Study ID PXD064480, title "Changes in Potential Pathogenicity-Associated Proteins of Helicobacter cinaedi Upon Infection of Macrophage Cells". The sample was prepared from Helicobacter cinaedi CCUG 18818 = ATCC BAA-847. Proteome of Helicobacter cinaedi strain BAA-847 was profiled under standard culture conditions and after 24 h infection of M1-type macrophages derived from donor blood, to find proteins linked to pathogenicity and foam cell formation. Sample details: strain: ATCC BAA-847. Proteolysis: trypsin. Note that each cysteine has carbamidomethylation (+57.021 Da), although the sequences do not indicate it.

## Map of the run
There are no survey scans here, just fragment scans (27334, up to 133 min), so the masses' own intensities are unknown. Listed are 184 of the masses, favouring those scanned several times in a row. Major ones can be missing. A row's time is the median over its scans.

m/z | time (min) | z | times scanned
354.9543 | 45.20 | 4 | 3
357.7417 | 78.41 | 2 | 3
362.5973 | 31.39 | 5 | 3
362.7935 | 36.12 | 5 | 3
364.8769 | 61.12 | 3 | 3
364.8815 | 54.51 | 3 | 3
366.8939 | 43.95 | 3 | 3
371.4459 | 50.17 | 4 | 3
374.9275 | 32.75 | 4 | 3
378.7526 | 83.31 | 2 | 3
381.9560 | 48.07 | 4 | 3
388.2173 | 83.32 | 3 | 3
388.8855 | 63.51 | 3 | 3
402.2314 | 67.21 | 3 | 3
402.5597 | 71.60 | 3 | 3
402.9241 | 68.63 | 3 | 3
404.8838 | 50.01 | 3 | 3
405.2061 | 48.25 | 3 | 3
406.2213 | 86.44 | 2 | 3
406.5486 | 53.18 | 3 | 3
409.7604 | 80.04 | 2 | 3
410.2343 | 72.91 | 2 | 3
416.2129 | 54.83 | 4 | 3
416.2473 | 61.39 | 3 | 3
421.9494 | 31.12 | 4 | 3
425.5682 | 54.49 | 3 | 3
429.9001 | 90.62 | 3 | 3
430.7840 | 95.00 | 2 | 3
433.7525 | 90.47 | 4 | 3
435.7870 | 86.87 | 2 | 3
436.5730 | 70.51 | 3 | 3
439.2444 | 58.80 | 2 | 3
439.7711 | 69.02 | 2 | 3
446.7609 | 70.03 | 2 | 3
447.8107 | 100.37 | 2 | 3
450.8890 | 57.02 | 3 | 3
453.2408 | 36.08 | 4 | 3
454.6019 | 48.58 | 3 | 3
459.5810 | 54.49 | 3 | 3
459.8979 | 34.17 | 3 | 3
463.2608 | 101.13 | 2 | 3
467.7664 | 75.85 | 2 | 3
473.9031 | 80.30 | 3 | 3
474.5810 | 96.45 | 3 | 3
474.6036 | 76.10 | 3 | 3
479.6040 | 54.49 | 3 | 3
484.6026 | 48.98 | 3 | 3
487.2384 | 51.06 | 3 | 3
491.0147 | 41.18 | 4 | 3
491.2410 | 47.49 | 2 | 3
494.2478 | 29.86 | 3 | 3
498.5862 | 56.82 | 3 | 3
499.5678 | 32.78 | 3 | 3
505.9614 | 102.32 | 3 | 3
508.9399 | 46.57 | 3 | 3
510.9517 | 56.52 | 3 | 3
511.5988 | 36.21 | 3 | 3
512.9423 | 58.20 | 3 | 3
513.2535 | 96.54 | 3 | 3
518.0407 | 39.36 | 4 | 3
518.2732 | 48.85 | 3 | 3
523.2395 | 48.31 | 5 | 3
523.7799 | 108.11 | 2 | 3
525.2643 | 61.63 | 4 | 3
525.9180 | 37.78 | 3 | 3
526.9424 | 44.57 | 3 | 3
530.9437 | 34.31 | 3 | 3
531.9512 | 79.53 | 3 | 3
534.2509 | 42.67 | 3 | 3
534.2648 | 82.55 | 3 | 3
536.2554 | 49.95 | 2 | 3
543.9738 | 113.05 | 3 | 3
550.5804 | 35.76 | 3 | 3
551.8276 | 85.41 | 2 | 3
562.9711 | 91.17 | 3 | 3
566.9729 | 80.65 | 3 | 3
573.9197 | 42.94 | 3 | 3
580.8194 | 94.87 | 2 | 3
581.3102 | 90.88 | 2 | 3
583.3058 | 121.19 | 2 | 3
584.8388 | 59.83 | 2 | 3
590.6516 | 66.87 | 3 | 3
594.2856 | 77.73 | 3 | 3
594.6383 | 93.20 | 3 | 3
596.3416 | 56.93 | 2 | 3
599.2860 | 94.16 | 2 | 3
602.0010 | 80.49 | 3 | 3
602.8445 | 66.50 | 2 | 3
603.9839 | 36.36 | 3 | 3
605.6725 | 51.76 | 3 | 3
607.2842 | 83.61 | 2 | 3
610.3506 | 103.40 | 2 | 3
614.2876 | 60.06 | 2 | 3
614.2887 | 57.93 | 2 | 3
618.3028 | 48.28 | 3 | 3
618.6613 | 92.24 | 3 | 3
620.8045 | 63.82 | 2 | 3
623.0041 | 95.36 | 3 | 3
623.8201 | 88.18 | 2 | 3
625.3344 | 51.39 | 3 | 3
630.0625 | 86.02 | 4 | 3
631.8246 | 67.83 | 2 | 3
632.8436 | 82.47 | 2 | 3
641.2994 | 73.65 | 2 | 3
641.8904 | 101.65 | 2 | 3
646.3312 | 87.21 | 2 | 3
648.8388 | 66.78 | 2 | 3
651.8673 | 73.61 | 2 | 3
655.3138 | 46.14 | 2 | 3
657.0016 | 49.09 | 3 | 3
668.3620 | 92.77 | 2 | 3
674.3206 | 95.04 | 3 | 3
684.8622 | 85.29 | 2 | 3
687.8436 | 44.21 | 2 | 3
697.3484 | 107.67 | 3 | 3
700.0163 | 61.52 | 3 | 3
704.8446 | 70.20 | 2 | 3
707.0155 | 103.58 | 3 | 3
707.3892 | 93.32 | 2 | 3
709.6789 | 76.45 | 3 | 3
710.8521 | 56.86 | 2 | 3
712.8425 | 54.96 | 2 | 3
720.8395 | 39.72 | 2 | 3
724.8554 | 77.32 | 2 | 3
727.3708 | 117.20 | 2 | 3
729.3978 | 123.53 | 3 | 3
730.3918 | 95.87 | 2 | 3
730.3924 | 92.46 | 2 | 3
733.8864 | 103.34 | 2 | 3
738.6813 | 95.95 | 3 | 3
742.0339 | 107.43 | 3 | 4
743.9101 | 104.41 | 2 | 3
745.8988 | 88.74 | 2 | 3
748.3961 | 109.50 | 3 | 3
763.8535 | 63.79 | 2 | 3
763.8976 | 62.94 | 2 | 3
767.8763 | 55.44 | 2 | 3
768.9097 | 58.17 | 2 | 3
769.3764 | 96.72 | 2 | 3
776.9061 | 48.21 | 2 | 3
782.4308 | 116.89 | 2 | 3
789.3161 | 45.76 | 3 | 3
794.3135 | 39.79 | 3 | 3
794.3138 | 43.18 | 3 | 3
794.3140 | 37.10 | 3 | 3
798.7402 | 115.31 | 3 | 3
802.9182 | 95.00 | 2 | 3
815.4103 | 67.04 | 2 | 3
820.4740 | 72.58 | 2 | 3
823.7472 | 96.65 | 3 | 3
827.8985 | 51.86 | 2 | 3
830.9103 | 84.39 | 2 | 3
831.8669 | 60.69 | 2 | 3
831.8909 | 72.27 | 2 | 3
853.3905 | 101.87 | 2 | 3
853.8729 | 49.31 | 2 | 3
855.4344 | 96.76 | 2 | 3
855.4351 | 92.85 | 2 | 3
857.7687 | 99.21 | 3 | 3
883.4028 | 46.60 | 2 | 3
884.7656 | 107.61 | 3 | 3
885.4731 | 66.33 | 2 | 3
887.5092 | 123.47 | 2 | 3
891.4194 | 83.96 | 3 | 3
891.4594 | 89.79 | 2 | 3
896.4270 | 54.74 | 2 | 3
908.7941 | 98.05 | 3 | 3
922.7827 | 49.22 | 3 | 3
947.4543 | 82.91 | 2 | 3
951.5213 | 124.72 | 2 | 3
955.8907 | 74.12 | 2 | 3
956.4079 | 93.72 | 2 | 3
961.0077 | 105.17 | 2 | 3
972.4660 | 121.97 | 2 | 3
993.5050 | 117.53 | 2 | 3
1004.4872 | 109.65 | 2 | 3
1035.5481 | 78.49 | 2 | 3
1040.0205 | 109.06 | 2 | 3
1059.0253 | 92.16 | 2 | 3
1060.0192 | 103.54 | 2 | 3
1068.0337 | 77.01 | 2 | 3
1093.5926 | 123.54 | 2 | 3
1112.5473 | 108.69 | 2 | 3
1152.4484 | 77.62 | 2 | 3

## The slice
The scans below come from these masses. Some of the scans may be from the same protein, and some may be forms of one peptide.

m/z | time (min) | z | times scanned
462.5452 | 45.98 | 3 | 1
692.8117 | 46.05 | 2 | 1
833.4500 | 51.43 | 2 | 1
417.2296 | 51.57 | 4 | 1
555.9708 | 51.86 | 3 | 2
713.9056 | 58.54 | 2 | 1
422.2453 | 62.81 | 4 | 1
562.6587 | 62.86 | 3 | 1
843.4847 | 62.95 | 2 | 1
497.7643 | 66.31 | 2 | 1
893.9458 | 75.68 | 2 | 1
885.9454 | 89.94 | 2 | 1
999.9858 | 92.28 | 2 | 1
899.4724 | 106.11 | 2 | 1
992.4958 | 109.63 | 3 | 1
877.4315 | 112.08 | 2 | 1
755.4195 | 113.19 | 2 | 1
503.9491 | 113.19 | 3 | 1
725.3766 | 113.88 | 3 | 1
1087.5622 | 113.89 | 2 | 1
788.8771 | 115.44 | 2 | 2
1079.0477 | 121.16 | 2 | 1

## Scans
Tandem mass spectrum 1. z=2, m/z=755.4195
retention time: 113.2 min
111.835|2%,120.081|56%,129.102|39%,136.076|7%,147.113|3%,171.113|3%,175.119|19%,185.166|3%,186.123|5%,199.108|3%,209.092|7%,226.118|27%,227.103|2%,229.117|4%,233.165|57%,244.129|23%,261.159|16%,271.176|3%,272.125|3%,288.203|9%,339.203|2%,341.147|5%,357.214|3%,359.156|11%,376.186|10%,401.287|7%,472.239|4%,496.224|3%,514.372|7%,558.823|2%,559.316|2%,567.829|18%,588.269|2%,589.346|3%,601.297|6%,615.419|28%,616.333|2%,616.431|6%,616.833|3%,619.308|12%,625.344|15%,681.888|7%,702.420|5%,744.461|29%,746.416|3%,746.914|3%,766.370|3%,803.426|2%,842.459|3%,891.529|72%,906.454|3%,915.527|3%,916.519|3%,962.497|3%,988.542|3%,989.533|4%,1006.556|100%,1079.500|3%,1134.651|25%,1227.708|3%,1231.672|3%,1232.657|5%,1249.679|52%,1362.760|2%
Match: FLDKDFETLILR
Assignment confidence: 0.99
Also possible: none
Fragment ions:
y(8)	1006.556
y(7)	891.529
a(2)	233.165
Imm-F	120.081
y(10)	1249.679
y(6)	744.461
y(5)	615.419
y(9)	1134.651
internal-DK	244.129
y(1)	175.119
y(9)^2	567.829
b(2)	261.159
y(10)^2	625.344
b(5)	619.308
internal-DKD	359.156
b(3)	376.186
y(2)	288.203
y(11)^2	681.888
y(3)	401.287
y(4)	514.372
b(5)-H2O	601.297
y(10)-NH3	1232.657
y(8)-NH3	989.533
internal-LD	229.117
internal-LDKD	472.239
y(2)-NH3	271.176
y(10)-H2O	1231.672
prec-H2O^2+i	746.914
prec-H2O^2	746.416
b(6)	766.370
y(10)-NH3^2	616.833
y(8)-H2O	988.542
internal-LDK	357.214
y(9)-NH3^2	559.316
y(10)-H2O^2	616.333
y(11)	1362.760
y(9)-H2O^2	558.823

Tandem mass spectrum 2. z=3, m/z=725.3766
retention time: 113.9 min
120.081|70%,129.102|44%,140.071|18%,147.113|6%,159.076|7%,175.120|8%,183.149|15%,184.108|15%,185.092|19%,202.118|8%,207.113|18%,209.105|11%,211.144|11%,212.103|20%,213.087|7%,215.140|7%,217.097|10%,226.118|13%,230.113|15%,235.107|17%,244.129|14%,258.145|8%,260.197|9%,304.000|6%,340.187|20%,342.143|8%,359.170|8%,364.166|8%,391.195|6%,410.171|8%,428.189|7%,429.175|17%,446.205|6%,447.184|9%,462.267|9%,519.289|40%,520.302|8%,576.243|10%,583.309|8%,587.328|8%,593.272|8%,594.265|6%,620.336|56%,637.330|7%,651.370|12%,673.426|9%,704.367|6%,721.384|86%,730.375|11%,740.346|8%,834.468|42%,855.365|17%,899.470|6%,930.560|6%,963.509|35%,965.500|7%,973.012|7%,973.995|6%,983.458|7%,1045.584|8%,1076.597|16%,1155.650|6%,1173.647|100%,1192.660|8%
Match: QTFSFFDKPLEITTGSLSR
Assignment confidence: 0.99
Also possible: none
Fragment ions:
y(11)	1173.647
y(7)	721.384
Imm-F	120.081
y(6)	620.336
y(8)	834.468
y(5)	519.289
y(9)	963.509
b(2)-H2O	212.103
internal-PLE	340.187
internal-FS-CO	207.113
internal-FS	235.107
b(7)-H2O	855.365
y(10)	1076.597
internal-PL-CO	183.149
b(2)	230.113
internal-DK	244.129
y(12)^2	651.370
internal-PL	211.144
internal-FS-H2O	217.097
b(4)-NH3	447.184
y(4)	462.267
a(2)	202.118
y(11)^2	587.328
b(6)-H2O	740.346
b(5)-H2O	593.272
internal-GSL	258.145
y(1)	175.120
b(3)-H2O	359.170
internal-FFD	410.171
b(8)-H2O	983.458
y(17)^2	973.012
b(2)-NH3	213.087
internal-IT	215.140
internal-TG	159.076
b(4)-H2O	446.205
internal-FDK	391.195
y(16)^2	899.470

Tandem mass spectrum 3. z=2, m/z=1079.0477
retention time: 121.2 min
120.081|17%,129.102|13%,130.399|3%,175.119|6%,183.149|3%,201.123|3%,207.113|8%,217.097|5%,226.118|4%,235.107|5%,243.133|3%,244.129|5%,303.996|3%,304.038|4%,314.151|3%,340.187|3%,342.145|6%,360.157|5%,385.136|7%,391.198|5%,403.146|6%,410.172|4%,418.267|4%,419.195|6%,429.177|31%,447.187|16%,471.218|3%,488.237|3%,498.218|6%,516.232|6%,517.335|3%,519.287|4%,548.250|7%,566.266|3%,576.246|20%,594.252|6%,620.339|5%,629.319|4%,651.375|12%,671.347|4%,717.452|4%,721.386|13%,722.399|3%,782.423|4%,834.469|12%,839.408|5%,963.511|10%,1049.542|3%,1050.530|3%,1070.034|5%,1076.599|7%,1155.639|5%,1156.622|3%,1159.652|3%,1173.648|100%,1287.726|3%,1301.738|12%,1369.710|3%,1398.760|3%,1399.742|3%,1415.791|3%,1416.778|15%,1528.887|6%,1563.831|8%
Relative to scan 2, this peptide measures about 17.03 Da lighter. Recurring here: that scan's y(5), y(6), y(7), y(8), y(9), y(10), y(11) and y(12)^2.
Match: [-17.0265]-QTFSFFDKPLEITTGSLSR
Assignment confidence: 0.99
Also possible: none
Fragment ions:
y(11)	1173.648
b(4)-H2O	429.177
b(5)-H2O	576.246
Imm-F	120.081
b(4)	447.187
y(13)	1416.778
y(7)	721.386
y(12)^2	651.375
y(12)	1301.738
y(8)	834.469
y(9)	963.511
y(14)	1563.831
internal-FS-CO	207.113
y(10)	1076.599
b(5)	594.252
b(3)-H2O	342.145
a(4)	419.195
y(1)	175.119
y(6)	620.339
b(3)	360.157
b(15)-H2O^2	839.408
internal-FS-H2O	217.097
prec-H2O^2	1070.034
internal-FS	235.107
y(11)-H2O	1155.639
internal-FDK	391.198
internal-DK	244.129
y(5)	519.287
internal-FFD	410.172
y(14)^2	782.423
y(13)-H2O	1398.760
internal-PLE	340.187
internal-SL	201.123
y(11)-NH3	1156.622
internal-LE	243.133
y(13)-NH3	1399.742

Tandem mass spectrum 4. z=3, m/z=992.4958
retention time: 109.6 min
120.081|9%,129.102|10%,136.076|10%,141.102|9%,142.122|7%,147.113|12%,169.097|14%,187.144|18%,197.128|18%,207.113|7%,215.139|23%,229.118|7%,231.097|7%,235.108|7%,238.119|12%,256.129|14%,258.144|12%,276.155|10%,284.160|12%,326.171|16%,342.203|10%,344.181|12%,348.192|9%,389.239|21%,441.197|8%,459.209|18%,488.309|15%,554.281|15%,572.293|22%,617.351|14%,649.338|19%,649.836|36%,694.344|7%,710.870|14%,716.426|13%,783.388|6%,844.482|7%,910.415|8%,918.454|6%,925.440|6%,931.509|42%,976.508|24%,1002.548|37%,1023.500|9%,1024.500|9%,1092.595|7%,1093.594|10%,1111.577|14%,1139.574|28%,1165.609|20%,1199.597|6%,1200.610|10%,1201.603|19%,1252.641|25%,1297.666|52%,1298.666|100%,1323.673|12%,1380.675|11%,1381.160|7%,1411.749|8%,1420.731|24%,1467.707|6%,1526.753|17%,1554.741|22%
Match: LTSFELERYPGSSSPASYASQVEVLEK picked at isotope +1
Assignment confidence: 0.99
Also possible: none
Fragment ions:
y(8)	931.509
y(9)	1002.548
b(9)	1139.574
y(11)	1252.641
y(13)	1420.731
b(8)	976.508
b(2)	215.139
b(14)	1554.741
y(3)	389.239
y(10)	1165.609
b(2)-H2O	197.128
a(2)	187.144
a(14)	1526.753
y(4)	488.309
y(13)^2	710.870
internal-PA	169.097
y(5)	617.351
internal-SPA	256.129
a(9)	1111.577
y(1)	147.113
y(2)-H2O	258.144
b(3)-H2O	284.160
y(12)	1323.673
internal-SPA-H2O	238.119
b(12)	1380.675
internal-EVL	342.203
y(2)	276.155
Imm-Y	136.076
y(1)-H2O	129.102
internal-PA-CO	141.102
Imm-F	120.081
y(7)	844.482
internal-VE	229.118
internal-SF-CO	207.113
internal-SF	235.108
y(18)^2	918.454
b(13)	1467.707

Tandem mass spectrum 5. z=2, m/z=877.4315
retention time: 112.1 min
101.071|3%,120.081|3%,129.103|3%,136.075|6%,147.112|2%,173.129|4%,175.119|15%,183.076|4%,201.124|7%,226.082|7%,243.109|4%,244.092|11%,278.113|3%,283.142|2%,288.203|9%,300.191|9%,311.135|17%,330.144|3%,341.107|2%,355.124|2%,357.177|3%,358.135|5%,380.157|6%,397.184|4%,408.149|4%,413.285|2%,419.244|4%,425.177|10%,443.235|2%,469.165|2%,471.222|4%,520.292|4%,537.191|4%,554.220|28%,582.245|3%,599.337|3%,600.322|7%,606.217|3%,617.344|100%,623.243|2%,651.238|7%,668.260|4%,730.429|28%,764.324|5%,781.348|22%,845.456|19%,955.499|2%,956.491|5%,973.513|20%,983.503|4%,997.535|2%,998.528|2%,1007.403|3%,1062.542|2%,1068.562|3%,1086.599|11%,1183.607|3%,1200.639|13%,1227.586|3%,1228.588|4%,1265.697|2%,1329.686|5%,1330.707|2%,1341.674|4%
Match: [-17.0265]-QAQNENLQDIPTMIR
Assignment confidence: 0.99
Also possible: none
Fragment ions:
y(5)	617.344
y(6)	730.429
b(5)	554.220
b(7)	781.348
y(8)	973.513
y(7)	845.456
b(3)	311.135
y(1)	175.119
y(10)	1200.639
internal-NE	244.092
y(9)	1086.599
b(4)	425.177
y(2)	288.203
internal-NE-H2O	226.082
b(6)-NH3	651.238
y(5)-NH3	600.322
b(7)-NH3	764.324
internal-NEN	358.135
y(11)	1329.686
y(8)-NH3	956.491
b(6)	668.260
internal-NENL	471.222
a(4)	397.184
internal-QN	243.109
b(4)-NH3	408.149
b(2)	183.076
y(4)	520.292
y(3)	419.244
b(5)-NH3	537.191
Imm-Q	101.071
y(5)-H2O	599.337
b(9)-NH3	1007.403
internal-ENL	357.177
y(10)-NH3	1183.607
y(8)-H2O	955.499
internal-IPTM	443.235
a(3)	283.142

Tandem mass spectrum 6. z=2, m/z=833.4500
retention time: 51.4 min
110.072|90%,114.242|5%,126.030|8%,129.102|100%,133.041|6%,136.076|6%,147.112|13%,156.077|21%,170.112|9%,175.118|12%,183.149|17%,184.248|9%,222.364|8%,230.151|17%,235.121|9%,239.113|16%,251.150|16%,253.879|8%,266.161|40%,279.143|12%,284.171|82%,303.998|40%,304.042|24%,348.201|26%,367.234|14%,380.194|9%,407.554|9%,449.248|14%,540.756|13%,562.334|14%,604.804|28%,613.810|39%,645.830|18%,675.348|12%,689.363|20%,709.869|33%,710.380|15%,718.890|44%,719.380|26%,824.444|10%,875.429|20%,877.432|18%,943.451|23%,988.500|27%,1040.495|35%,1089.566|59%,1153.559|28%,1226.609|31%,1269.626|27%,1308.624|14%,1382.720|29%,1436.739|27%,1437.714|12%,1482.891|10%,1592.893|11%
Match: TKPIHTLADEYIHK
Assignment confidence: 0.99
Also possible: none
Fragment ions:
y(1)-H2O	129.102
Imm-H	110.072
y(2)	284.171
y(9)	1089.566
y(12)^2	718.890
y(2)-H2O	266.161
y(10)^2	613.810
y(12)-H2O^2	709.869
y(10)	1226.609
b(12)	1382.720
y(10)-H2O^2	604.804
b(11)	1269.626
y(8)	988.500
y(12)	1436.739
internal-PIH	348.201
y(7)	875.429
y(5)	689.363
b(2)	230.151
internal-IH	251.150
internal-HT	239.113
y(12)-NH3^2	710.380
internal-PIHTL	562.334
internal-PIHT	449.248
y(1)	147.112
prec-H2O^2	824.444
Imm-Y	136.076

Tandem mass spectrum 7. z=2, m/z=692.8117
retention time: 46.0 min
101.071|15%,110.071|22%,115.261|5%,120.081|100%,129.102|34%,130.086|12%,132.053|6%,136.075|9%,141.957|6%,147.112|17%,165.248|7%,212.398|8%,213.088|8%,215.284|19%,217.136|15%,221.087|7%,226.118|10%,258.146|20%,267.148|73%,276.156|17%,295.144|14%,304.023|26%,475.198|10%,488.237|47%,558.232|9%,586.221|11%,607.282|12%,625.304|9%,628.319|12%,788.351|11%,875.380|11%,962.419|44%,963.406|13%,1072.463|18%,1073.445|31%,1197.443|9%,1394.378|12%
Match: FFQSSYHPDEK
Assignment confidence: 0.99
Also possible: none
Fragment ions:
Imm-F	120.081
a(2)	267.148
y(4)	488.237
y(8)	962.419
y(1)-H2O	129.102
y(9)-NH3	1073.445
Imm-H	110.071
y(2)-H2O	258.146
y(9)-H2O	1072.463
y(2)	276.156
y(1)	147.112
Imm-Q	101.071
b(2)	295.144
y(5)-H2O	607.282
y(1)-NH3	130.086
y(6)	788.351
y(7)	875.380
y(5)	625.304
Imm-Y	136.075
internal-PD	213.088

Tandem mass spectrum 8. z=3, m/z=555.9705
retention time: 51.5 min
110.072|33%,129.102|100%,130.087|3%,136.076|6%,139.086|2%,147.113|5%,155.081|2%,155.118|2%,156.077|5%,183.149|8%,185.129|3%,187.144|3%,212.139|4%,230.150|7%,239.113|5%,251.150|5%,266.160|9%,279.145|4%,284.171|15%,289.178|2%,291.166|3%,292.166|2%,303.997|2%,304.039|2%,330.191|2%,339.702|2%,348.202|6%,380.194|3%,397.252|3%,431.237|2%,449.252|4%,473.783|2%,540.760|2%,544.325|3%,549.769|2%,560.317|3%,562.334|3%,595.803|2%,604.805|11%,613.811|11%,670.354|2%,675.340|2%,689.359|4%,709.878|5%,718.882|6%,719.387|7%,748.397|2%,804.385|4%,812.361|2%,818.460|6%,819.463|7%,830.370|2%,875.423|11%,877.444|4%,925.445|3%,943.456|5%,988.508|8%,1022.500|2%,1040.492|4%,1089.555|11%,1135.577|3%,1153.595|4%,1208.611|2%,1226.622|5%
The same neutral mass as scan 6, at another charge and at about the same time. The peaks in common include scan 6's y(2), y(5), y(7), y(8), y(9), y(10), y(10)^2 and y(12)^2.
Match: TKPIHTLADEYIHK
Assignment confidence: 0.99
Also possible: none
Fragment ions:
y(1)-H2O	129.102
Imm-H	110.072
y(2)	284.171
y(10)-H2O^2	604.805
y(7)	875.423
y(10)^2	613.811
y(9)	1089.555
y(2)-H2O	266.160
y(8)	988.508
y(12)^2+i	719.387
b(2)	230.150
Imm-Y	136.076
y(12)^2	718.882
internal-PIH	348.202
internal-HT	239.113
y(1)	147.113
y(12)-H2O^2	709.878
y(10)	1226.622
internal-IH	251.150
y(5)	689.359
b(2)-H2O	212.139
y(6)	804.385
internal-PIHT	449.252
y(1)-NH3	130.087
y(3)	397.252
internal-PIHTL	562.334
internal-LA	185.129
y(4)	560.317
y(10)-H2O	1208.611
y(11)^2	670.354
b(6)^2	339.702
b(5)^2	289.178

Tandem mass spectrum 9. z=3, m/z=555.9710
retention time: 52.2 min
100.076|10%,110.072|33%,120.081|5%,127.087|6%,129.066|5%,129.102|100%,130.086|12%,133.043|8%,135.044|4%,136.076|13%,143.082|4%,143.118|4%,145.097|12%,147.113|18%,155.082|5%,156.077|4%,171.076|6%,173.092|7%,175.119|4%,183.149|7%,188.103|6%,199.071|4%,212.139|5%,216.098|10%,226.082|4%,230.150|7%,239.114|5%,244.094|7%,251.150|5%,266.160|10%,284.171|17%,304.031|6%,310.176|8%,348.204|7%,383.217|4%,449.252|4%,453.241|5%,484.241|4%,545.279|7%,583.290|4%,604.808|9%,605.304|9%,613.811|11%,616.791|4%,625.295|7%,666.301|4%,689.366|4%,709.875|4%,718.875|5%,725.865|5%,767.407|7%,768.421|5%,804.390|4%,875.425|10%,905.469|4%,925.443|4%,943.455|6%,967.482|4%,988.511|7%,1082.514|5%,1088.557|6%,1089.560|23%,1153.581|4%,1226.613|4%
The same precursor as scan 8. Recurring here: that scan's y(5), y(6), y(7), y(8), y(9), y(10), y(10)^2 and y(12)^2.
Match: TKPIHTLADEYIHK
Assignment confidence: 0.99
Also possible: none
Fragment ions:
y(1)-H2O	129.102
Imm-H	110.072
y(9)	1089.560
y(1)	147.113
y(2)	284.171
Imm-Y	136.076
y(1)-NH3	130.086
y(10)^2	613.811
y(7)	875.425
y(2)-H2O	266.160
y(10)-NH3^2	605.304
y(10)-H2O^2	604.808
b(3)-NH3	310.176
y(8)	988.511
y(9)^2	545.279
b(2)	230.150
internal-PIH	348.204
y(12)^2	718.875
b(2)-H2O	212.139
y(12)-H2O^2	709.875
y(6)	804.390
y(5)	689.366
y(10)	1226.613
internal-PIHT	449.252

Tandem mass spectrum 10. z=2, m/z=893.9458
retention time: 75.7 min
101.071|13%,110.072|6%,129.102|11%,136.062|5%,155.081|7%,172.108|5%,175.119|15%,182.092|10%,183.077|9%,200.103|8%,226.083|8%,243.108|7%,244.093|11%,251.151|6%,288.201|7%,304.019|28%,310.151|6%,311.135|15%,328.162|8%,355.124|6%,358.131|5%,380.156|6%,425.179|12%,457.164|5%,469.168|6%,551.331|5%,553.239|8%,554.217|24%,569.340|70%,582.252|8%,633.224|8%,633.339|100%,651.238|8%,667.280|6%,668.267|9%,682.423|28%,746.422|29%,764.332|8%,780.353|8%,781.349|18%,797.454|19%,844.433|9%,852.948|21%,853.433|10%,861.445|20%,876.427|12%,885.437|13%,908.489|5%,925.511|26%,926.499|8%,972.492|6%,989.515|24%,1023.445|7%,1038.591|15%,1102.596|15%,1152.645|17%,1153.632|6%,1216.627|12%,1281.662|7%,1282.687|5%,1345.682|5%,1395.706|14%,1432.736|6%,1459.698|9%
Match: QAQNENLQDIPTM[+15.9949]IR
Assignment confidence: 0.99
Also possible: none
Fragment ions:
y(5)	633.339
y(5)-CH4SO	569.340
y(6)	746.422
y(6)-CH4SO	682.423
y(8)-CH4SO	925.511
b(5)-NH3	554.217
y(8)	989.515
y(7)	861.445
y(7)-CH4SO	797.454
b(7)-NH3	781.349
y(1)	175.119
b(3)-NH3	311.135
y(9)	1102.596
y(9)-CH4SO	1038.591
prec-NH3^2	885.437
a(1)	101.071
y(10)	1216.627
b(4)-NH3	425.179
internal-NE	244.093
b(2)-H2O	182.092
y(12)	1459.698
b(2)-NH3	183.077
y(7)-NH3	844.433
b(6)-NH3	668.267
b(3)	328.162
b(5)-H2O	553.239
internal-NE-H2O	226.083
b(2)	200.103
b(7)-H2O	780.353
b(9)-H2O	1023.445
internal-QN	243.108
y(2)	288.201
b(3)-H2O	310.151
y(8)-NH3	972.492
b(6)-H2O	667.280
y(11)	1345.682
a(2)	172.108

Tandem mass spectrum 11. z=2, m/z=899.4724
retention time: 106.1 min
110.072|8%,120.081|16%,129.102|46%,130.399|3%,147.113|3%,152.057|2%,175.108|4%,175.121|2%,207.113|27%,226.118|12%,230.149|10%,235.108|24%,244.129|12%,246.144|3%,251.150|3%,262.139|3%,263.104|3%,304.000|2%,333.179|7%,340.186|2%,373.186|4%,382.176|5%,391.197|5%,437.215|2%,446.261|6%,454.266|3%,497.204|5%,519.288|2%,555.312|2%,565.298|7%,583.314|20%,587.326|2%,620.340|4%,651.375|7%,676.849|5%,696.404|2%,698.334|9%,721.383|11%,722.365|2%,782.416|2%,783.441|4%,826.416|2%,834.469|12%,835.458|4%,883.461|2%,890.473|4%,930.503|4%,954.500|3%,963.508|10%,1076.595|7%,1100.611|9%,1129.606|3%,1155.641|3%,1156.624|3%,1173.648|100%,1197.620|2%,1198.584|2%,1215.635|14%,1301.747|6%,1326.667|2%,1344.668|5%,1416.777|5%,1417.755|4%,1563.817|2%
Compared with scan 2, this peptide measures about 376.18 Da lighter. Recurring here: scan 2's y(6), y(7), y(8), y(9), y(10), y(11), y(11)^2 and y(12)^2.
Match: SFFDKPLEITTGSLSR
Assignment confidence: 0.99
Also possible: none
Fragment ions:
y(11)	1173.648
a(2)	207.113
b(2)	235.108
Imm-F	120.081
y(8)	834.469
internal-DK	244.129
y(7)	721.383
y(9)	963.508
y(12)^2	651.375
y(10)	1076.595
y(12)	1301.747
b(3)	382.176
internal-FDK	391.197
b(4)	497.204
y(13)	1416.777
prec-H2O^2	890.473
y(6)	620.340
y(11)-H2O	1155.641
internal-FD	263.104
y(11)-NH3	1156.624
internal-DKPL	454.266
internal-PLE	340.186
y(1)	175.121
y(11)^2	587.326
y(5)	519.288
y(14)^2	782.416
y(14)	1563.817

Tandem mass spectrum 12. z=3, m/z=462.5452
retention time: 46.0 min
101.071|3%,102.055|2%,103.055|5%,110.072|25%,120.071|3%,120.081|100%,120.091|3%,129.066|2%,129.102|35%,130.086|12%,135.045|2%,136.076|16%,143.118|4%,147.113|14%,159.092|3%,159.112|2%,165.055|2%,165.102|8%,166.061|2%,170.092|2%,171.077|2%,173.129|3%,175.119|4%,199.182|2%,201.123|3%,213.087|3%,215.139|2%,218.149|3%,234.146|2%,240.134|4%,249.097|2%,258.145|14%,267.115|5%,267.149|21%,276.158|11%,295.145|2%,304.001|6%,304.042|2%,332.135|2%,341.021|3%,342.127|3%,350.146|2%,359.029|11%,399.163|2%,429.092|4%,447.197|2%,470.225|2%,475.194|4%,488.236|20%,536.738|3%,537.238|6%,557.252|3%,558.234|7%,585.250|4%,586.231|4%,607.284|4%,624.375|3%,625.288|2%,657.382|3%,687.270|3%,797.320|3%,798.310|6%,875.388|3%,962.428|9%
Match: FFQSSYHPDEK picked at isotope +1
Assignment confidence: 0.99
Also possible: none
Fragment ions:
Imm-F	120.081
y(1)-H2O	129.102
Imm-H	110.072
a(2)	267.149
y(4)	488.236
Imm-Y	136.076
y(2)-H2O	258.145
y(1)	147.113
y(1)-NH3	130.086
y(2)	276.158
y(8)	962.428
y(9)-NH3^2	537.238
internal-SSYH	475.194
y(5)-H2O	607.284
y(7)	875.388
y(9)-H2O^2	536.738
Imm-Q	101.071
internal-PD	213.087
internal-HPD	350.146
Imm-E	102.055
b(2)	295.145
y(5)	625.288
y(4)-H2O	470.225

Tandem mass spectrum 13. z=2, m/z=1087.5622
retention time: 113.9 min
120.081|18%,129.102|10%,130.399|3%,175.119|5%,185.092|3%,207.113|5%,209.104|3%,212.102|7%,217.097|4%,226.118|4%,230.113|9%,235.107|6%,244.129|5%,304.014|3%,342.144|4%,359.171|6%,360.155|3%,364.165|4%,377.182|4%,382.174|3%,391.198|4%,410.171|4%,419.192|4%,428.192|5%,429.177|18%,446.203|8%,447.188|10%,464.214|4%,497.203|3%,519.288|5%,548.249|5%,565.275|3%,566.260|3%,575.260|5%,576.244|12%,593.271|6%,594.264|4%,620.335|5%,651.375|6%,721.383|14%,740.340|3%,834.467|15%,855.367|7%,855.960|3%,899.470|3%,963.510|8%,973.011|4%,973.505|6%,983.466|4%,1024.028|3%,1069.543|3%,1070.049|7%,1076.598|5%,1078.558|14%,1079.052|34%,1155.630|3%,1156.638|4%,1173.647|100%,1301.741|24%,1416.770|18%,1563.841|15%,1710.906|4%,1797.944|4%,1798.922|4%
The same neutral mass as scan 2, at another charge and at about the same time. Shared peaks include that scan's y(7), y(8), y(9), y(10), y(11), y(12)^2, y(16)^2 and y(17)^2.
Match: QTFSFFDKPLEITTGSLSR
Assignment confidence: 0.99
Also possible: none
Fragment ions:
y(11)	1173.647
prec-NH3^2	1079.052
y(12)	1301.741
Imm-F	120.081
y(13)	1416.770
y(14)	1563.841
y(8)	834.467
y(7)	721.383
prec-H2O^2	1078.558
b(4)-NH3	447.188
b(2)	230.113
b(4)-H2O	446.203
y(9)	963.510
b(7)-H2O	855.367
b(2)-H2O	212.102
y(12)^2	651.375
b(3)-H2O	359.171
internal-FS	235.107
y(17)^2+i	973.505
b(5)-H2O	593.271
y(6)	620.335
internal-FS-CO	207.113
internal-DK	244.129
y(10)	1076.598
y(5)	519.288
y(1)	175.119
b(3)	377.182
internal-FFD	410.171
y(17)^2	973.011
b(4)	464.214
y(16)	1797.944
y(15)	1710.906
internal-FDK	391.198
y(11)-H2O+i	1156.638
b(8)-H2O	983.466
internal-FSF-H2O	364.165
internal-FS-H2O	217.097
y(11)-H2O	1155.630
internal-SFFD	497.203
b(3)-NH3	360.155
internal-FSF	382.174
y(16)^2	899.470
b(6)-H2O	740.340
y(15)^2	855.960

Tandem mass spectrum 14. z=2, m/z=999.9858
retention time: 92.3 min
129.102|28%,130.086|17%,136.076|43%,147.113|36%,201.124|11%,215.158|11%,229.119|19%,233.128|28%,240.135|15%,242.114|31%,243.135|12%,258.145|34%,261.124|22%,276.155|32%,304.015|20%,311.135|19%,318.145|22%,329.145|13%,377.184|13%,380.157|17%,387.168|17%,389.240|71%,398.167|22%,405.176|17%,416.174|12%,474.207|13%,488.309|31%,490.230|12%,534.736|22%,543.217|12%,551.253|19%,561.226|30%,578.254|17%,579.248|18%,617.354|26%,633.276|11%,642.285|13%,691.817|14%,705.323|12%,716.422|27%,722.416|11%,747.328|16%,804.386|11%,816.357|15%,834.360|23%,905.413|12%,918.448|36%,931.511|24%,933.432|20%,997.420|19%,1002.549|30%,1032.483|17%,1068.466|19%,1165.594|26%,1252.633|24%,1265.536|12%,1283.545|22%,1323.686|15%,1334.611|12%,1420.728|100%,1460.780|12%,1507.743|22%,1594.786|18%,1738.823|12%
Match: YPGSSSPASYASQVEVLEK
Assignment confidence: 0.99
Also possible: none
Fragment ions:
y(13)	1420.728
y(3)	389.240
Imm-Y	136.076
y(1)	147.113
y(18)^2	918.448
y(2)-H2O	258.145
y(2)	276.155
y(4)	488.309
internal-PGS	242.114
b(6)-H2O	561.226
y(9)	1002.549
y(1)-H2O	129.102
a(2)	233.128
y(6)	716.422
y(5)	617.354
y(10)	1165.594
y(8)	931.511
y(11)	1252.633
b(9)	834.360
y(14)	1507.743
b(2)	261.124
b(13)	1283.545
b(3)	318.145
internal-VE	229.119
b(10)	997.420
b(11)	1068.466
y(15)	1594.786
b(6)	579.248
b(4)	405.176
b(4)-H2O	387.168
y(1)-NH3	130.086
b(8)	747.328
b(9)-H2O	816.357
y(12)	1323.686
a(4)	377.184
internal-PGSS	329.145
b(5)-H2O	474.207
internal-PGSSS	416.174
y(17)	1738.823
b(13)-H2O	1265.536
internal-LE	243.135
internal-PASYA	490.230
internal-VE-CO	201.124

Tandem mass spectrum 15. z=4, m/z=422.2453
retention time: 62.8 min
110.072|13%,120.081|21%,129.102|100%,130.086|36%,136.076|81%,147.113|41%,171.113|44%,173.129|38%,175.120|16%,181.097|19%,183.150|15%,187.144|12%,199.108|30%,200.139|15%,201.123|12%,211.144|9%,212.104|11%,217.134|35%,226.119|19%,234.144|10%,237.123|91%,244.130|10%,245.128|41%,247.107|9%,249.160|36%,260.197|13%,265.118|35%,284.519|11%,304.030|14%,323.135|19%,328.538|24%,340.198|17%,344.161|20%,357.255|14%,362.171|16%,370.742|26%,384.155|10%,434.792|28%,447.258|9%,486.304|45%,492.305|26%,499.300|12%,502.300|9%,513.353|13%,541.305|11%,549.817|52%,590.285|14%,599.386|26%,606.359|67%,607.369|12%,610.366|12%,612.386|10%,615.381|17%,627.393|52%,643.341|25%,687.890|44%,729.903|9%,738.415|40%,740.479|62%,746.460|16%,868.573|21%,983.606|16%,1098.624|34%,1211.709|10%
Match: IPTYIDDKINRPIK
Assignment confidence: 0.99
Also possible: none
Fragment ions:
y(1)-H2O	129.102
internal-TY-CO	237.123
Imm-Y	136.076
y(10)^2	606.359
y(6)	740.479
y(5)	627.393
y(9)^2	549.817
internal-PT-CO	171.113
y(11)^2	687.890
y(1)	147.113
y(12)^2	738.415
y(1)-NH3	130.086
internal-TY	265.118
y(9)	1098.624
internal-PT	199.108
y(7)^2	434.792
y(8)^2	492.305
y(6)^2	370.742
y(8)^3	328.538
y(7)	868.573
internal-PTY-H2O	344.161
internal-PT-H2O	181.097
y(8)	983.606
internal-PTY	362.171
a(2)	183.150
y(3)	357.255
internal-PTYID	590.285
y(2)	260.197
y(4)	513.353
y(5)-NH3	610.366
y(9)-NH3^2	541.305
y(10)	1211.709
internal-DK	244.130
b(2)	211.144
y(12)-NH3^2	729.903
internal-TY-H2O	247.107

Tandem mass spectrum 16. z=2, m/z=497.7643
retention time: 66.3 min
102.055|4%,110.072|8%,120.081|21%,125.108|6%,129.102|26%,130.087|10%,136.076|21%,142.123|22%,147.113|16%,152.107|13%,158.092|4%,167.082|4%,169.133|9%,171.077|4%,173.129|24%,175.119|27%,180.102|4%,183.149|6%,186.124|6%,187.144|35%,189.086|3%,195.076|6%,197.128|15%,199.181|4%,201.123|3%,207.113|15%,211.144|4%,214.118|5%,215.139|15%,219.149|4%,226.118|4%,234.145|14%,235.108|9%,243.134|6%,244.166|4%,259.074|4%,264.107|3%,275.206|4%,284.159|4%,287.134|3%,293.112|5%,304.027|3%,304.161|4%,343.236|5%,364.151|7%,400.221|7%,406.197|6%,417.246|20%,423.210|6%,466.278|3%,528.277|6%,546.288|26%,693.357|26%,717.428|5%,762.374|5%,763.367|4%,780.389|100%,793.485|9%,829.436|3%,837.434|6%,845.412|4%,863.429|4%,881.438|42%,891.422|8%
Match: LTSFELER
Assignment confidence: 0.99
Also possible: none
Fragment ions:
y(6)	780.389
y(7)	881.438
a(2)	187.144
y(1)	175.119
y(5)	693.357
y(4)	546.288
Imm-F	120.081
y(3)	417.246
b(2)	215.139
internal-SF-CO	207.113
b(2)-H2O	197.128
internal-SF	235.108
y(3)-NH3	400.221
internal-SFE	364.151
y(4)-H2O	528.277
internal-EL	243.134
y(6)-H2O	762.374
y(2)	304.161
b(3)-H2O	284.159
internal-TS-H2O	171.077
y(6)-NH3	763.367
Imm-E	102.055
y(7)-H2O	863.429
y(1)-NH3	158.092
y(2)-NH3	287.134
internal-TS	189.086

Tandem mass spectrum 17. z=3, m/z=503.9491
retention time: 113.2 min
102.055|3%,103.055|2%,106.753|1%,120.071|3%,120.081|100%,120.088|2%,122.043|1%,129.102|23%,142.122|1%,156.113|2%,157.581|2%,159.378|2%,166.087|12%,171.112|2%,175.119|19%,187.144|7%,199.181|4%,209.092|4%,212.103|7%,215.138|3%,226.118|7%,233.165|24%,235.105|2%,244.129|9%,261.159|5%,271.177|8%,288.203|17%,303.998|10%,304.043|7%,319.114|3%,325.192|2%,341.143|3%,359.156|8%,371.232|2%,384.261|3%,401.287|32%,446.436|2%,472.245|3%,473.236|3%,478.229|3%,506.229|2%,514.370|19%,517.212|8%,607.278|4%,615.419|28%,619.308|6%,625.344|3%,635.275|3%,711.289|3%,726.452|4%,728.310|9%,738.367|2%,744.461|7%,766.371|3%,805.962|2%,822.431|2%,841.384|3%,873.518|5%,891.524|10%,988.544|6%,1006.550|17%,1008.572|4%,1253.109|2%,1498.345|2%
Same neutral mass as scan 1, at another charge and at about the same time. Shared peaks include that scan's y(2), y(3), y(4), y(5), y(6), y(7), y(8) and y(10)^2.
Match: FLDKDFETLILR
Assignment confidence: 0.99
Also possible: none
Fragment ions:
Imm-F	120.081
y(3)	401.287
y(5)	615.419
a(2)	233.165
y(4)	514.370
y(1)	175.119
y(8)	1006.550
y(2)	288.203
y(7)	891.524
b(4)-NH3^2	244.129
y(2)-NH3	271.177
internal-DKD	359.156
y(6)	744.461
internal-TL-CO	187.144
y(8)-H2O	988.544
b(5)	619.308
b(2)	261.159
y(7)-H2O	873.518
y(6)-H2O	726.452
Imm-E	102.055
y(10)^2	625.344
b(6)	766.371
y(3)-NH3	384.261
internal-TL	215.138

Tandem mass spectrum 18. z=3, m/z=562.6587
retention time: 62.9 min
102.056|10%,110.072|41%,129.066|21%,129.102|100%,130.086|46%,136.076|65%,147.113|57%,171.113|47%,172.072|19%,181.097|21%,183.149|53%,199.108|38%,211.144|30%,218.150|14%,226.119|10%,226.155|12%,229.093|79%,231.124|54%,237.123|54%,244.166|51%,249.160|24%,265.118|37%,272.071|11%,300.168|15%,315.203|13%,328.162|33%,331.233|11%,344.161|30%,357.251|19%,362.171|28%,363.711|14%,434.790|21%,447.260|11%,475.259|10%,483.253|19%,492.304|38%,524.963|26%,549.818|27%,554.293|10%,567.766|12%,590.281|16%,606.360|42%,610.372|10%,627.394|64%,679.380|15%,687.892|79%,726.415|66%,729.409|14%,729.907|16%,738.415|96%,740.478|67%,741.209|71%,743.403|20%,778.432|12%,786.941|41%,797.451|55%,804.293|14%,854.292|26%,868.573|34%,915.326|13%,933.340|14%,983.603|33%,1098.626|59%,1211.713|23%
The same neutral mass as scan 15, in a different charge state and at about the same time. Recurring here: scan 15's y(8), y(8)^2, y(9), y(9)^2, y(10), y(10)^2, y(11)^2 and y(12)^2.
Match: IPTYIDDKINRPIK
Assignment confidence: 0.99
Also possible: none
Fragment ions:
y(1)-H2O	129.102
y(12)^2	738.415
y(11)^2	687.892
y(6)	740.478
Imm-Y	136.076
y(5)	627.394
y(9)	1098.626
y(1)	147.113
internal-TY-CO	237.123
a(2)	183.149
internal-PT-CO	171.113
y(1)-NH3	130.086
y(10)^2	606.360
y(13)^2	786.941
internal-PT	199.108
y(8)^2	492.304
internal-TY	265.118
y(7)	868.573
y(8)	983.603
internal-PTY-H2O	344.161
b(2)	211.144
internal-PTY	362.171
y(9)^2	549.818
y(13)^3	524.963
y(10)	1211.713
internal-PT-H2O	181.097
y(7)^2	434.790
y(3)	357.251
y(12)-NH3^2	729.907
internal-PTYID	590.281
y(11)-NH3^2	679.380
y(12)-H2O^2	729.409
y(13)-NH3^2	778.432
a(4)	447.260
y(5)-NH3	610.372
b(4)	475.259

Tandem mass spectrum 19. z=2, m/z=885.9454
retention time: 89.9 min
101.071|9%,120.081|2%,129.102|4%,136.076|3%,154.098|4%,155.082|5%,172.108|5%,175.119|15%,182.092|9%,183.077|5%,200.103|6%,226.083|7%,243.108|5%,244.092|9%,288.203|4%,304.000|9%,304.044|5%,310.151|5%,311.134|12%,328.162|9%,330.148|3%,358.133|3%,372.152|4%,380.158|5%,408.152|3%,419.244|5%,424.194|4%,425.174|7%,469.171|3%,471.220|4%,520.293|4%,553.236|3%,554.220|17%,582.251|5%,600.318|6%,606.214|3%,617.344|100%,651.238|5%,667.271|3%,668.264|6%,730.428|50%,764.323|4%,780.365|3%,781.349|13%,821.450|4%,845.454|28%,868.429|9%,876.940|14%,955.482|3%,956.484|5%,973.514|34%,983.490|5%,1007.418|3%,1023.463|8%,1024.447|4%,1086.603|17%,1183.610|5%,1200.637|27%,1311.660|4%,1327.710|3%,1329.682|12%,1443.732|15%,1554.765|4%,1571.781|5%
Compared with scan 10, this peptide measures about 16.00 Da lighter. Shared peaks include that scan's b(2), b(3), y(1) and y(2). Moved by the same mass: that scan's y(5) to 617.344, y(6) to 730.428, y(7) to 845.454, y(8) to 973.514, y(9) to 1086.603.
Match: QAQNENLQDIPTMIR
Assignment confidence: 0.99
Also possible: none
Fragment ions:
y(5)	617.344
y(6)	730.428
y(8)	973.514
y(7)	845.454
y(10)	1200.637
y(9)	1086.603
b(5)-NH3	554.220
y(1)	175.119
y(12)	1443.732
prec-H2O^2	876.940
b(7)-NH3	781.349
b(3)-NH3	311.134
y(11)	1329.682
b(2)-H2O	182.092
a(1)	101.071
b(3)	328.162
internal-NE	244.092
internal-NE-H2O	226.083
b(4)-NH3	425.174
b(2)	200.103
y(5)-NH3	600.318
b(6)-NH3	668.264
b(3)-H2O	310.151
a(2)	172.108
internal-QN	243.108
y(8)-NH3	956.484
y(13)	1571.781
b(2)-NH3	183.077
y(10)-NH3	1183.610
y(3)	419.244
y(2)	288.203
y(13)-NH3	1554.765
b(4)-H2O	424.194
internal-NENL	471.220
internal-QNE	372.152
y(4)	520.293
b(5)-H2O	553.236
b(7)-H2O	780.365
internal-PTM	330.148
internal-NEN	358.133

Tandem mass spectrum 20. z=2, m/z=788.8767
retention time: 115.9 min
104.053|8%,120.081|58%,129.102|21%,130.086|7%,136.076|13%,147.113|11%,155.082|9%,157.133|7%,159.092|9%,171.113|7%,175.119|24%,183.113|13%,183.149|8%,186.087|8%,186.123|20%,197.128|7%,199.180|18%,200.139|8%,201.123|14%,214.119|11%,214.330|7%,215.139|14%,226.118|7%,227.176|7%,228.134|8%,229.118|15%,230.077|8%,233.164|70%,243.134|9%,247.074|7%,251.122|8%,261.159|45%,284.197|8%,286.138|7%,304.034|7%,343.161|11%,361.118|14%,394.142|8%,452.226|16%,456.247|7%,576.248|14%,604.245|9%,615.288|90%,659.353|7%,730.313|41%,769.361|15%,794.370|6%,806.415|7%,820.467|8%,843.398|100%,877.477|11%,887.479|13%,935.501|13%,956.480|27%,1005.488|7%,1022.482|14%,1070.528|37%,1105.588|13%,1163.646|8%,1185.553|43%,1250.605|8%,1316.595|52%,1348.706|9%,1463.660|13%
Match: IFMN[+0.9840]NILDYGGYR
Assignment confidence: 0.99
Also possible: none
Fragment ions:
y(7)	843.398
y(5)	615.288
a(2)	233.164
Imm-F	120.081
y(11)	1316.595
b(2)	261.159
y(10)	1185.553
y(6)	730.313
y(9)	1070.528
y(8)	956.480
y(1)	175.119
internal-IL-CO	199.180
y(4)	452.226
internal-LD	229.118
internal-MN[+0.9840]N	361.118
internal-LD-CO	201.123
Imm-Y	136.076
y(12)	1463.660
internal-N[+0.9840]NI	343.161
b(5)-NH3	604.245
internal-N[+0.9840]N	230.077
Imm-M	104.053
internal-NI	228.134
internal-NI-CO	200.139
internal-FMN[+0.9840]	394.142
internal-MN[+0.9840]	247.074
internal-IL	227.176
internal-N[+0.9840]NIL	456.247

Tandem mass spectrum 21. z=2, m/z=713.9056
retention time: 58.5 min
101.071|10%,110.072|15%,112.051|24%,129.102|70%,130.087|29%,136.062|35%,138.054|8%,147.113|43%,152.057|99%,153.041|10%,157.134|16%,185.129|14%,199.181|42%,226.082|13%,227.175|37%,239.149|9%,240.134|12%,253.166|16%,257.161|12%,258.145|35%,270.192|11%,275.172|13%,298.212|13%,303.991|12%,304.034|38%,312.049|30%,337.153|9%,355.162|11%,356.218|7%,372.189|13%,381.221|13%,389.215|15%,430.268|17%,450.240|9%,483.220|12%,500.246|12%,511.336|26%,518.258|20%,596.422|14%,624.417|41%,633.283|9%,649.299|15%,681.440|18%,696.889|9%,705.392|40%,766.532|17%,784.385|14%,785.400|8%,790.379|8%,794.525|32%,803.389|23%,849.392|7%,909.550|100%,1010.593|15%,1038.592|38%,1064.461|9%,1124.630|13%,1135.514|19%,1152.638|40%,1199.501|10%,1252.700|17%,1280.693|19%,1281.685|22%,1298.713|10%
Match: LRQILGLDENQK
Assignment confidence: 0.99
Also possible: none
Fragment ions:
b(8)	909.550
y(1)-H2O	129.102
y(1)	147.113
internal-IL-CO	199.181
b(5)	624.417
b(10)	1152.638
prec-NH3^2	705.392
b(9)	1038.592
internal-IL	227.175
y(2)-NH3	258.145
b(7)	794.525
y(1)-NH3	130.087
b(4)	511.336
y(7)	803.389
y(4)	518.258
b(11)	1280.693
b(6)	681.440
a(7)	766.532
a(11)	1252.700
b(2)-NH3	253.166
y(3)	389.215
a(9)	1010.593
a(5)	596.422
y(3)-NH3	372.189
b(3)-NH3	381.221
y(2)	275.172
y(4)-H2O	500.246
y(2)-H2O	257.161
b(2)	270.192
Imm-Q	101.071
y(5)	633.283

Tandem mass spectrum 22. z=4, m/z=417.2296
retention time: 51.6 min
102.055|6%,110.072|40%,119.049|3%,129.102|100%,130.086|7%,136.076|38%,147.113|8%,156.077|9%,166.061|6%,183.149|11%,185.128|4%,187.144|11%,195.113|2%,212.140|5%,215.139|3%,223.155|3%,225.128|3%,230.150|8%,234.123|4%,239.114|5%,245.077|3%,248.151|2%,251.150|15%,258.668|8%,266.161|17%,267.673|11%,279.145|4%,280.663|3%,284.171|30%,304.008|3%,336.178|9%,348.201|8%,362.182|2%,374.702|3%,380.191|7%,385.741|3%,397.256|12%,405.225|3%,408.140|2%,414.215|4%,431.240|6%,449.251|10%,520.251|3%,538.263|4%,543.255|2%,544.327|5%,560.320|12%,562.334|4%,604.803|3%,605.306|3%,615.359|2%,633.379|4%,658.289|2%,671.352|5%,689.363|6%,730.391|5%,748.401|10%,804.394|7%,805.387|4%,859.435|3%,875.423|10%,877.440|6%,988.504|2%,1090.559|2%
Same neutral mass as scan 8, in a different charge state and at about the same time. The peaks in common include that scan's y(1), y(2), y(3), y(4), y(5), y(6), y(7) and y(8).
Match: TKPIHTLADEYIHK
Assignment confidence: 0.99
Also possible: none
Fragment ions:
y(1)-H2O	129.102
Imm-H	110.072
Imm-Y	136.076
y(2)	284.171
y(2)-H2O	266.161
y(3)	397.256
y(4)	560.320
y(7)	875.423
internal-PIHT	449.251
y(5)-H2O^2	336.178
y(1)	147.113
internal-PIH	348.201
b(2)	230.150
y(6)	804.394
y(1)-NH3	130.086
y(5)	689.363
Imm-E	102.055
y(5)-H2O	671.352
b(2)-H2O	212.140
internal-YIH	414.215
internal-PIHTL	562.334
y(4)^2	280.663
y(10)-H2O^2+i	605.306
y(10)-H2O^2	604.803
internal-DEY	408.140
y(8)	988.504
internal-EYIH	543.255

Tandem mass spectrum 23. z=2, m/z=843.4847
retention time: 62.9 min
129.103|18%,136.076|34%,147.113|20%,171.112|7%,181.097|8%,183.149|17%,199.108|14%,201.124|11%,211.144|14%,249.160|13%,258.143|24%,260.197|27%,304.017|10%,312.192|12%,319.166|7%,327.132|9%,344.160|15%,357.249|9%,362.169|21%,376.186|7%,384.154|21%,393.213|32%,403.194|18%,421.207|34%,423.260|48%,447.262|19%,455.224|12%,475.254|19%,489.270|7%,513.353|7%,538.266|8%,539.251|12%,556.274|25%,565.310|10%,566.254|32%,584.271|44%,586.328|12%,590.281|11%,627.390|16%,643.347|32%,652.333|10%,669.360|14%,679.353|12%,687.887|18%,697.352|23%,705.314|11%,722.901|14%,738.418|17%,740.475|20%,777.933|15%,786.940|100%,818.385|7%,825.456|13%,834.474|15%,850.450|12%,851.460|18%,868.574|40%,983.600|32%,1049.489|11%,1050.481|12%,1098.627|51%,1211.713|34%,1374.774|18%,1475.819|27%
The same neutral mass as scan 18, in a different charge state and at about the same time. The peaks in common include scan 18's y(6), y(7), y(8), y(9), y(10), y(11)^2, y(12)^2 and y(13)^2.
Match: IPTYIDDKINRPIK
Assignment confidence: 0.99
Also possible: none
Fragment ions:
y(13)^2	786.940
y(9)	1098.627
y(7)	868.574
Imm-Y	136.076
y(10)	1211.713
y(8)	983.600
y(2)	260.197
y(12)	1475.819
internal-PTY	362.169
y(6)	740.475
y(1)	147.113
b(4)	475.254
a(4)	447.262
y(1)-H2O	129.103
y(11)	1374.774
y(11)^2	687.887
y(12)^2	738.418
a(2)	183.149
y(5)	627.390
y(13)-H2O^2	777.933
prec-H2O^2	834.474
internal-PTY-H2O	344.160
b(2)	211.144
internal-PT	199.108
b(3)	312.192
internal-PTYID	590.281
internal-PTYIDD	705.314
y(3)	357.249
internal-PT-H2O	181.097
b(7)	818.385
internal-PT-CO	171.112
y(4)	513.353

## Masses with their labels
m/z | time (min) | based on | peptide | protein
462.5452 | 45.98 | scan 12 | FFQSSYHPDEK picked at isotope +1 | Cytochrome c biogenesis protein (A0AAI8QFX9)
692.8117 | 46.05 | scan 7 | FFQSSYHPDEK | Cytochrome c biogenesis protein (A0AAI8QFX9)
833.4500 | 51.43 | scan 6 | TKPIHTLADEYIHK | Cytochrome c biogenesis protein (A0AAI8QFX9)
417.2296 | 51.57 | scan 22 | TKPIHTLADEYIHK | Cytochrome c biogenesis protein (A0AAI8QFX9)
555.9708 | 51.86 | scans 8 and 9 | TKPIHTLADEYIHK | Cytochrome c biogenesis protein (A0AAI8QFX9)
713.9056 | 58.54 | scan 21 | LRQILGLDENQK | Cytochrome c biogenesis protein (A0AAI8QFX9)
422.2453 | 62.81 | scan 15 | IPTYIDDKINRPIK | Cytochrome c biogenesis protein (A0AAI8QFX9)
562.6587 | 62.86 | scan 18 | IPTYIDDKINRPIK | Cytochrome c biogenesis protein (A0AAI8QFX9)
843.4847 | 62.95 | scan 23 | IPTYIDDKINRPIK | Cytochrome c biogenesis protein (A0AAI8QFX9)
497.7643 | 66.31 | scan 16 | LTSFELER | Cytochrome c biogenesis protein (A0AAI8QFX9)
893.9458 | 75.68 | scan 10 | QAQNENLQDIPTM[+15.9949]IR | Cytochrome c biogenesis protein (A0AAI8QFX9)
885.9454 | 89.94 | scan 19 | QAQNENLQDIPTMIR | Cytochrome c biogenesis protein (A0AAI8QFX9)
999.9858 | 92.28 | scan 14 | YPGSSSPASYASQVEVLEK | Cytochrome c biogenesis protein (A0AAI8QFX9)
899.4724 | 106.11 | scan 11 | SFFDKPLEITTGSLSR | Cytochrome c biogenesis protein (A0AAI8QFX9)
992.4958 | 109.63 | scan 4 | LTSFELERYPGSSSPASYASQVEVLEK picked at isotope +1 | Cytochrome c biogenesis protein (A0AAI8QFX9)
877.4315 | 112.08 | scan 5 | [-17.0265]-QAQNENLQDIPTMIR | Cytochrome c biogenesis protein (A0AAI8QFX9)
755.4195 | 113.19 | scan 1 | FLDKDFETLILR | Cytochrome c biogenesis protein (A0AAI8QFX9)
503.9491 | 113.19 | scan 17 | FLDKDFETLILR | Cytochrome c biogenesis protein (A0AAI8QFX9)
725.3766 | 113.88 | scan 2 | QTFSFFDKPLEITTGSLSR | Cytochrome c biogenesis protein (A0AAI8QFX9)
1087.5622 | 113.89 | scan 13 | QTFSFFDKPLEITTGSLSR | Cytochrome c biogenesis protein (A0AAI8QFX9)
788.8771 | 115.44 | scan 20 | IFMN[+0.9840]NILDYGGYR | Cytochrome c biogenesis protein (A0AAI8QFX9)
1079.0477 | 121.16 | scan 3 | [-17.0265]-QTFSFFDKPLEITTGSLSR | Cytochrome c biogenesis protein (A0AAI8QFX9)

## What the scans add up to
- Scans 1, 2, 3, 4, 5, 6, 7, 8, 9, 10, 11, 12, 13, 14, 15, 16, 17, 18, 19, 20, 21, 22 and 23: 12 peptides of Cytochrome c biogenesis protein (HCBAA847_0117, A0AAI8QFX9). These scans cover residues 138-170, 186-197, 235-261, 270-293, 387-401, 425-438 and 477-488 of its 952 residues.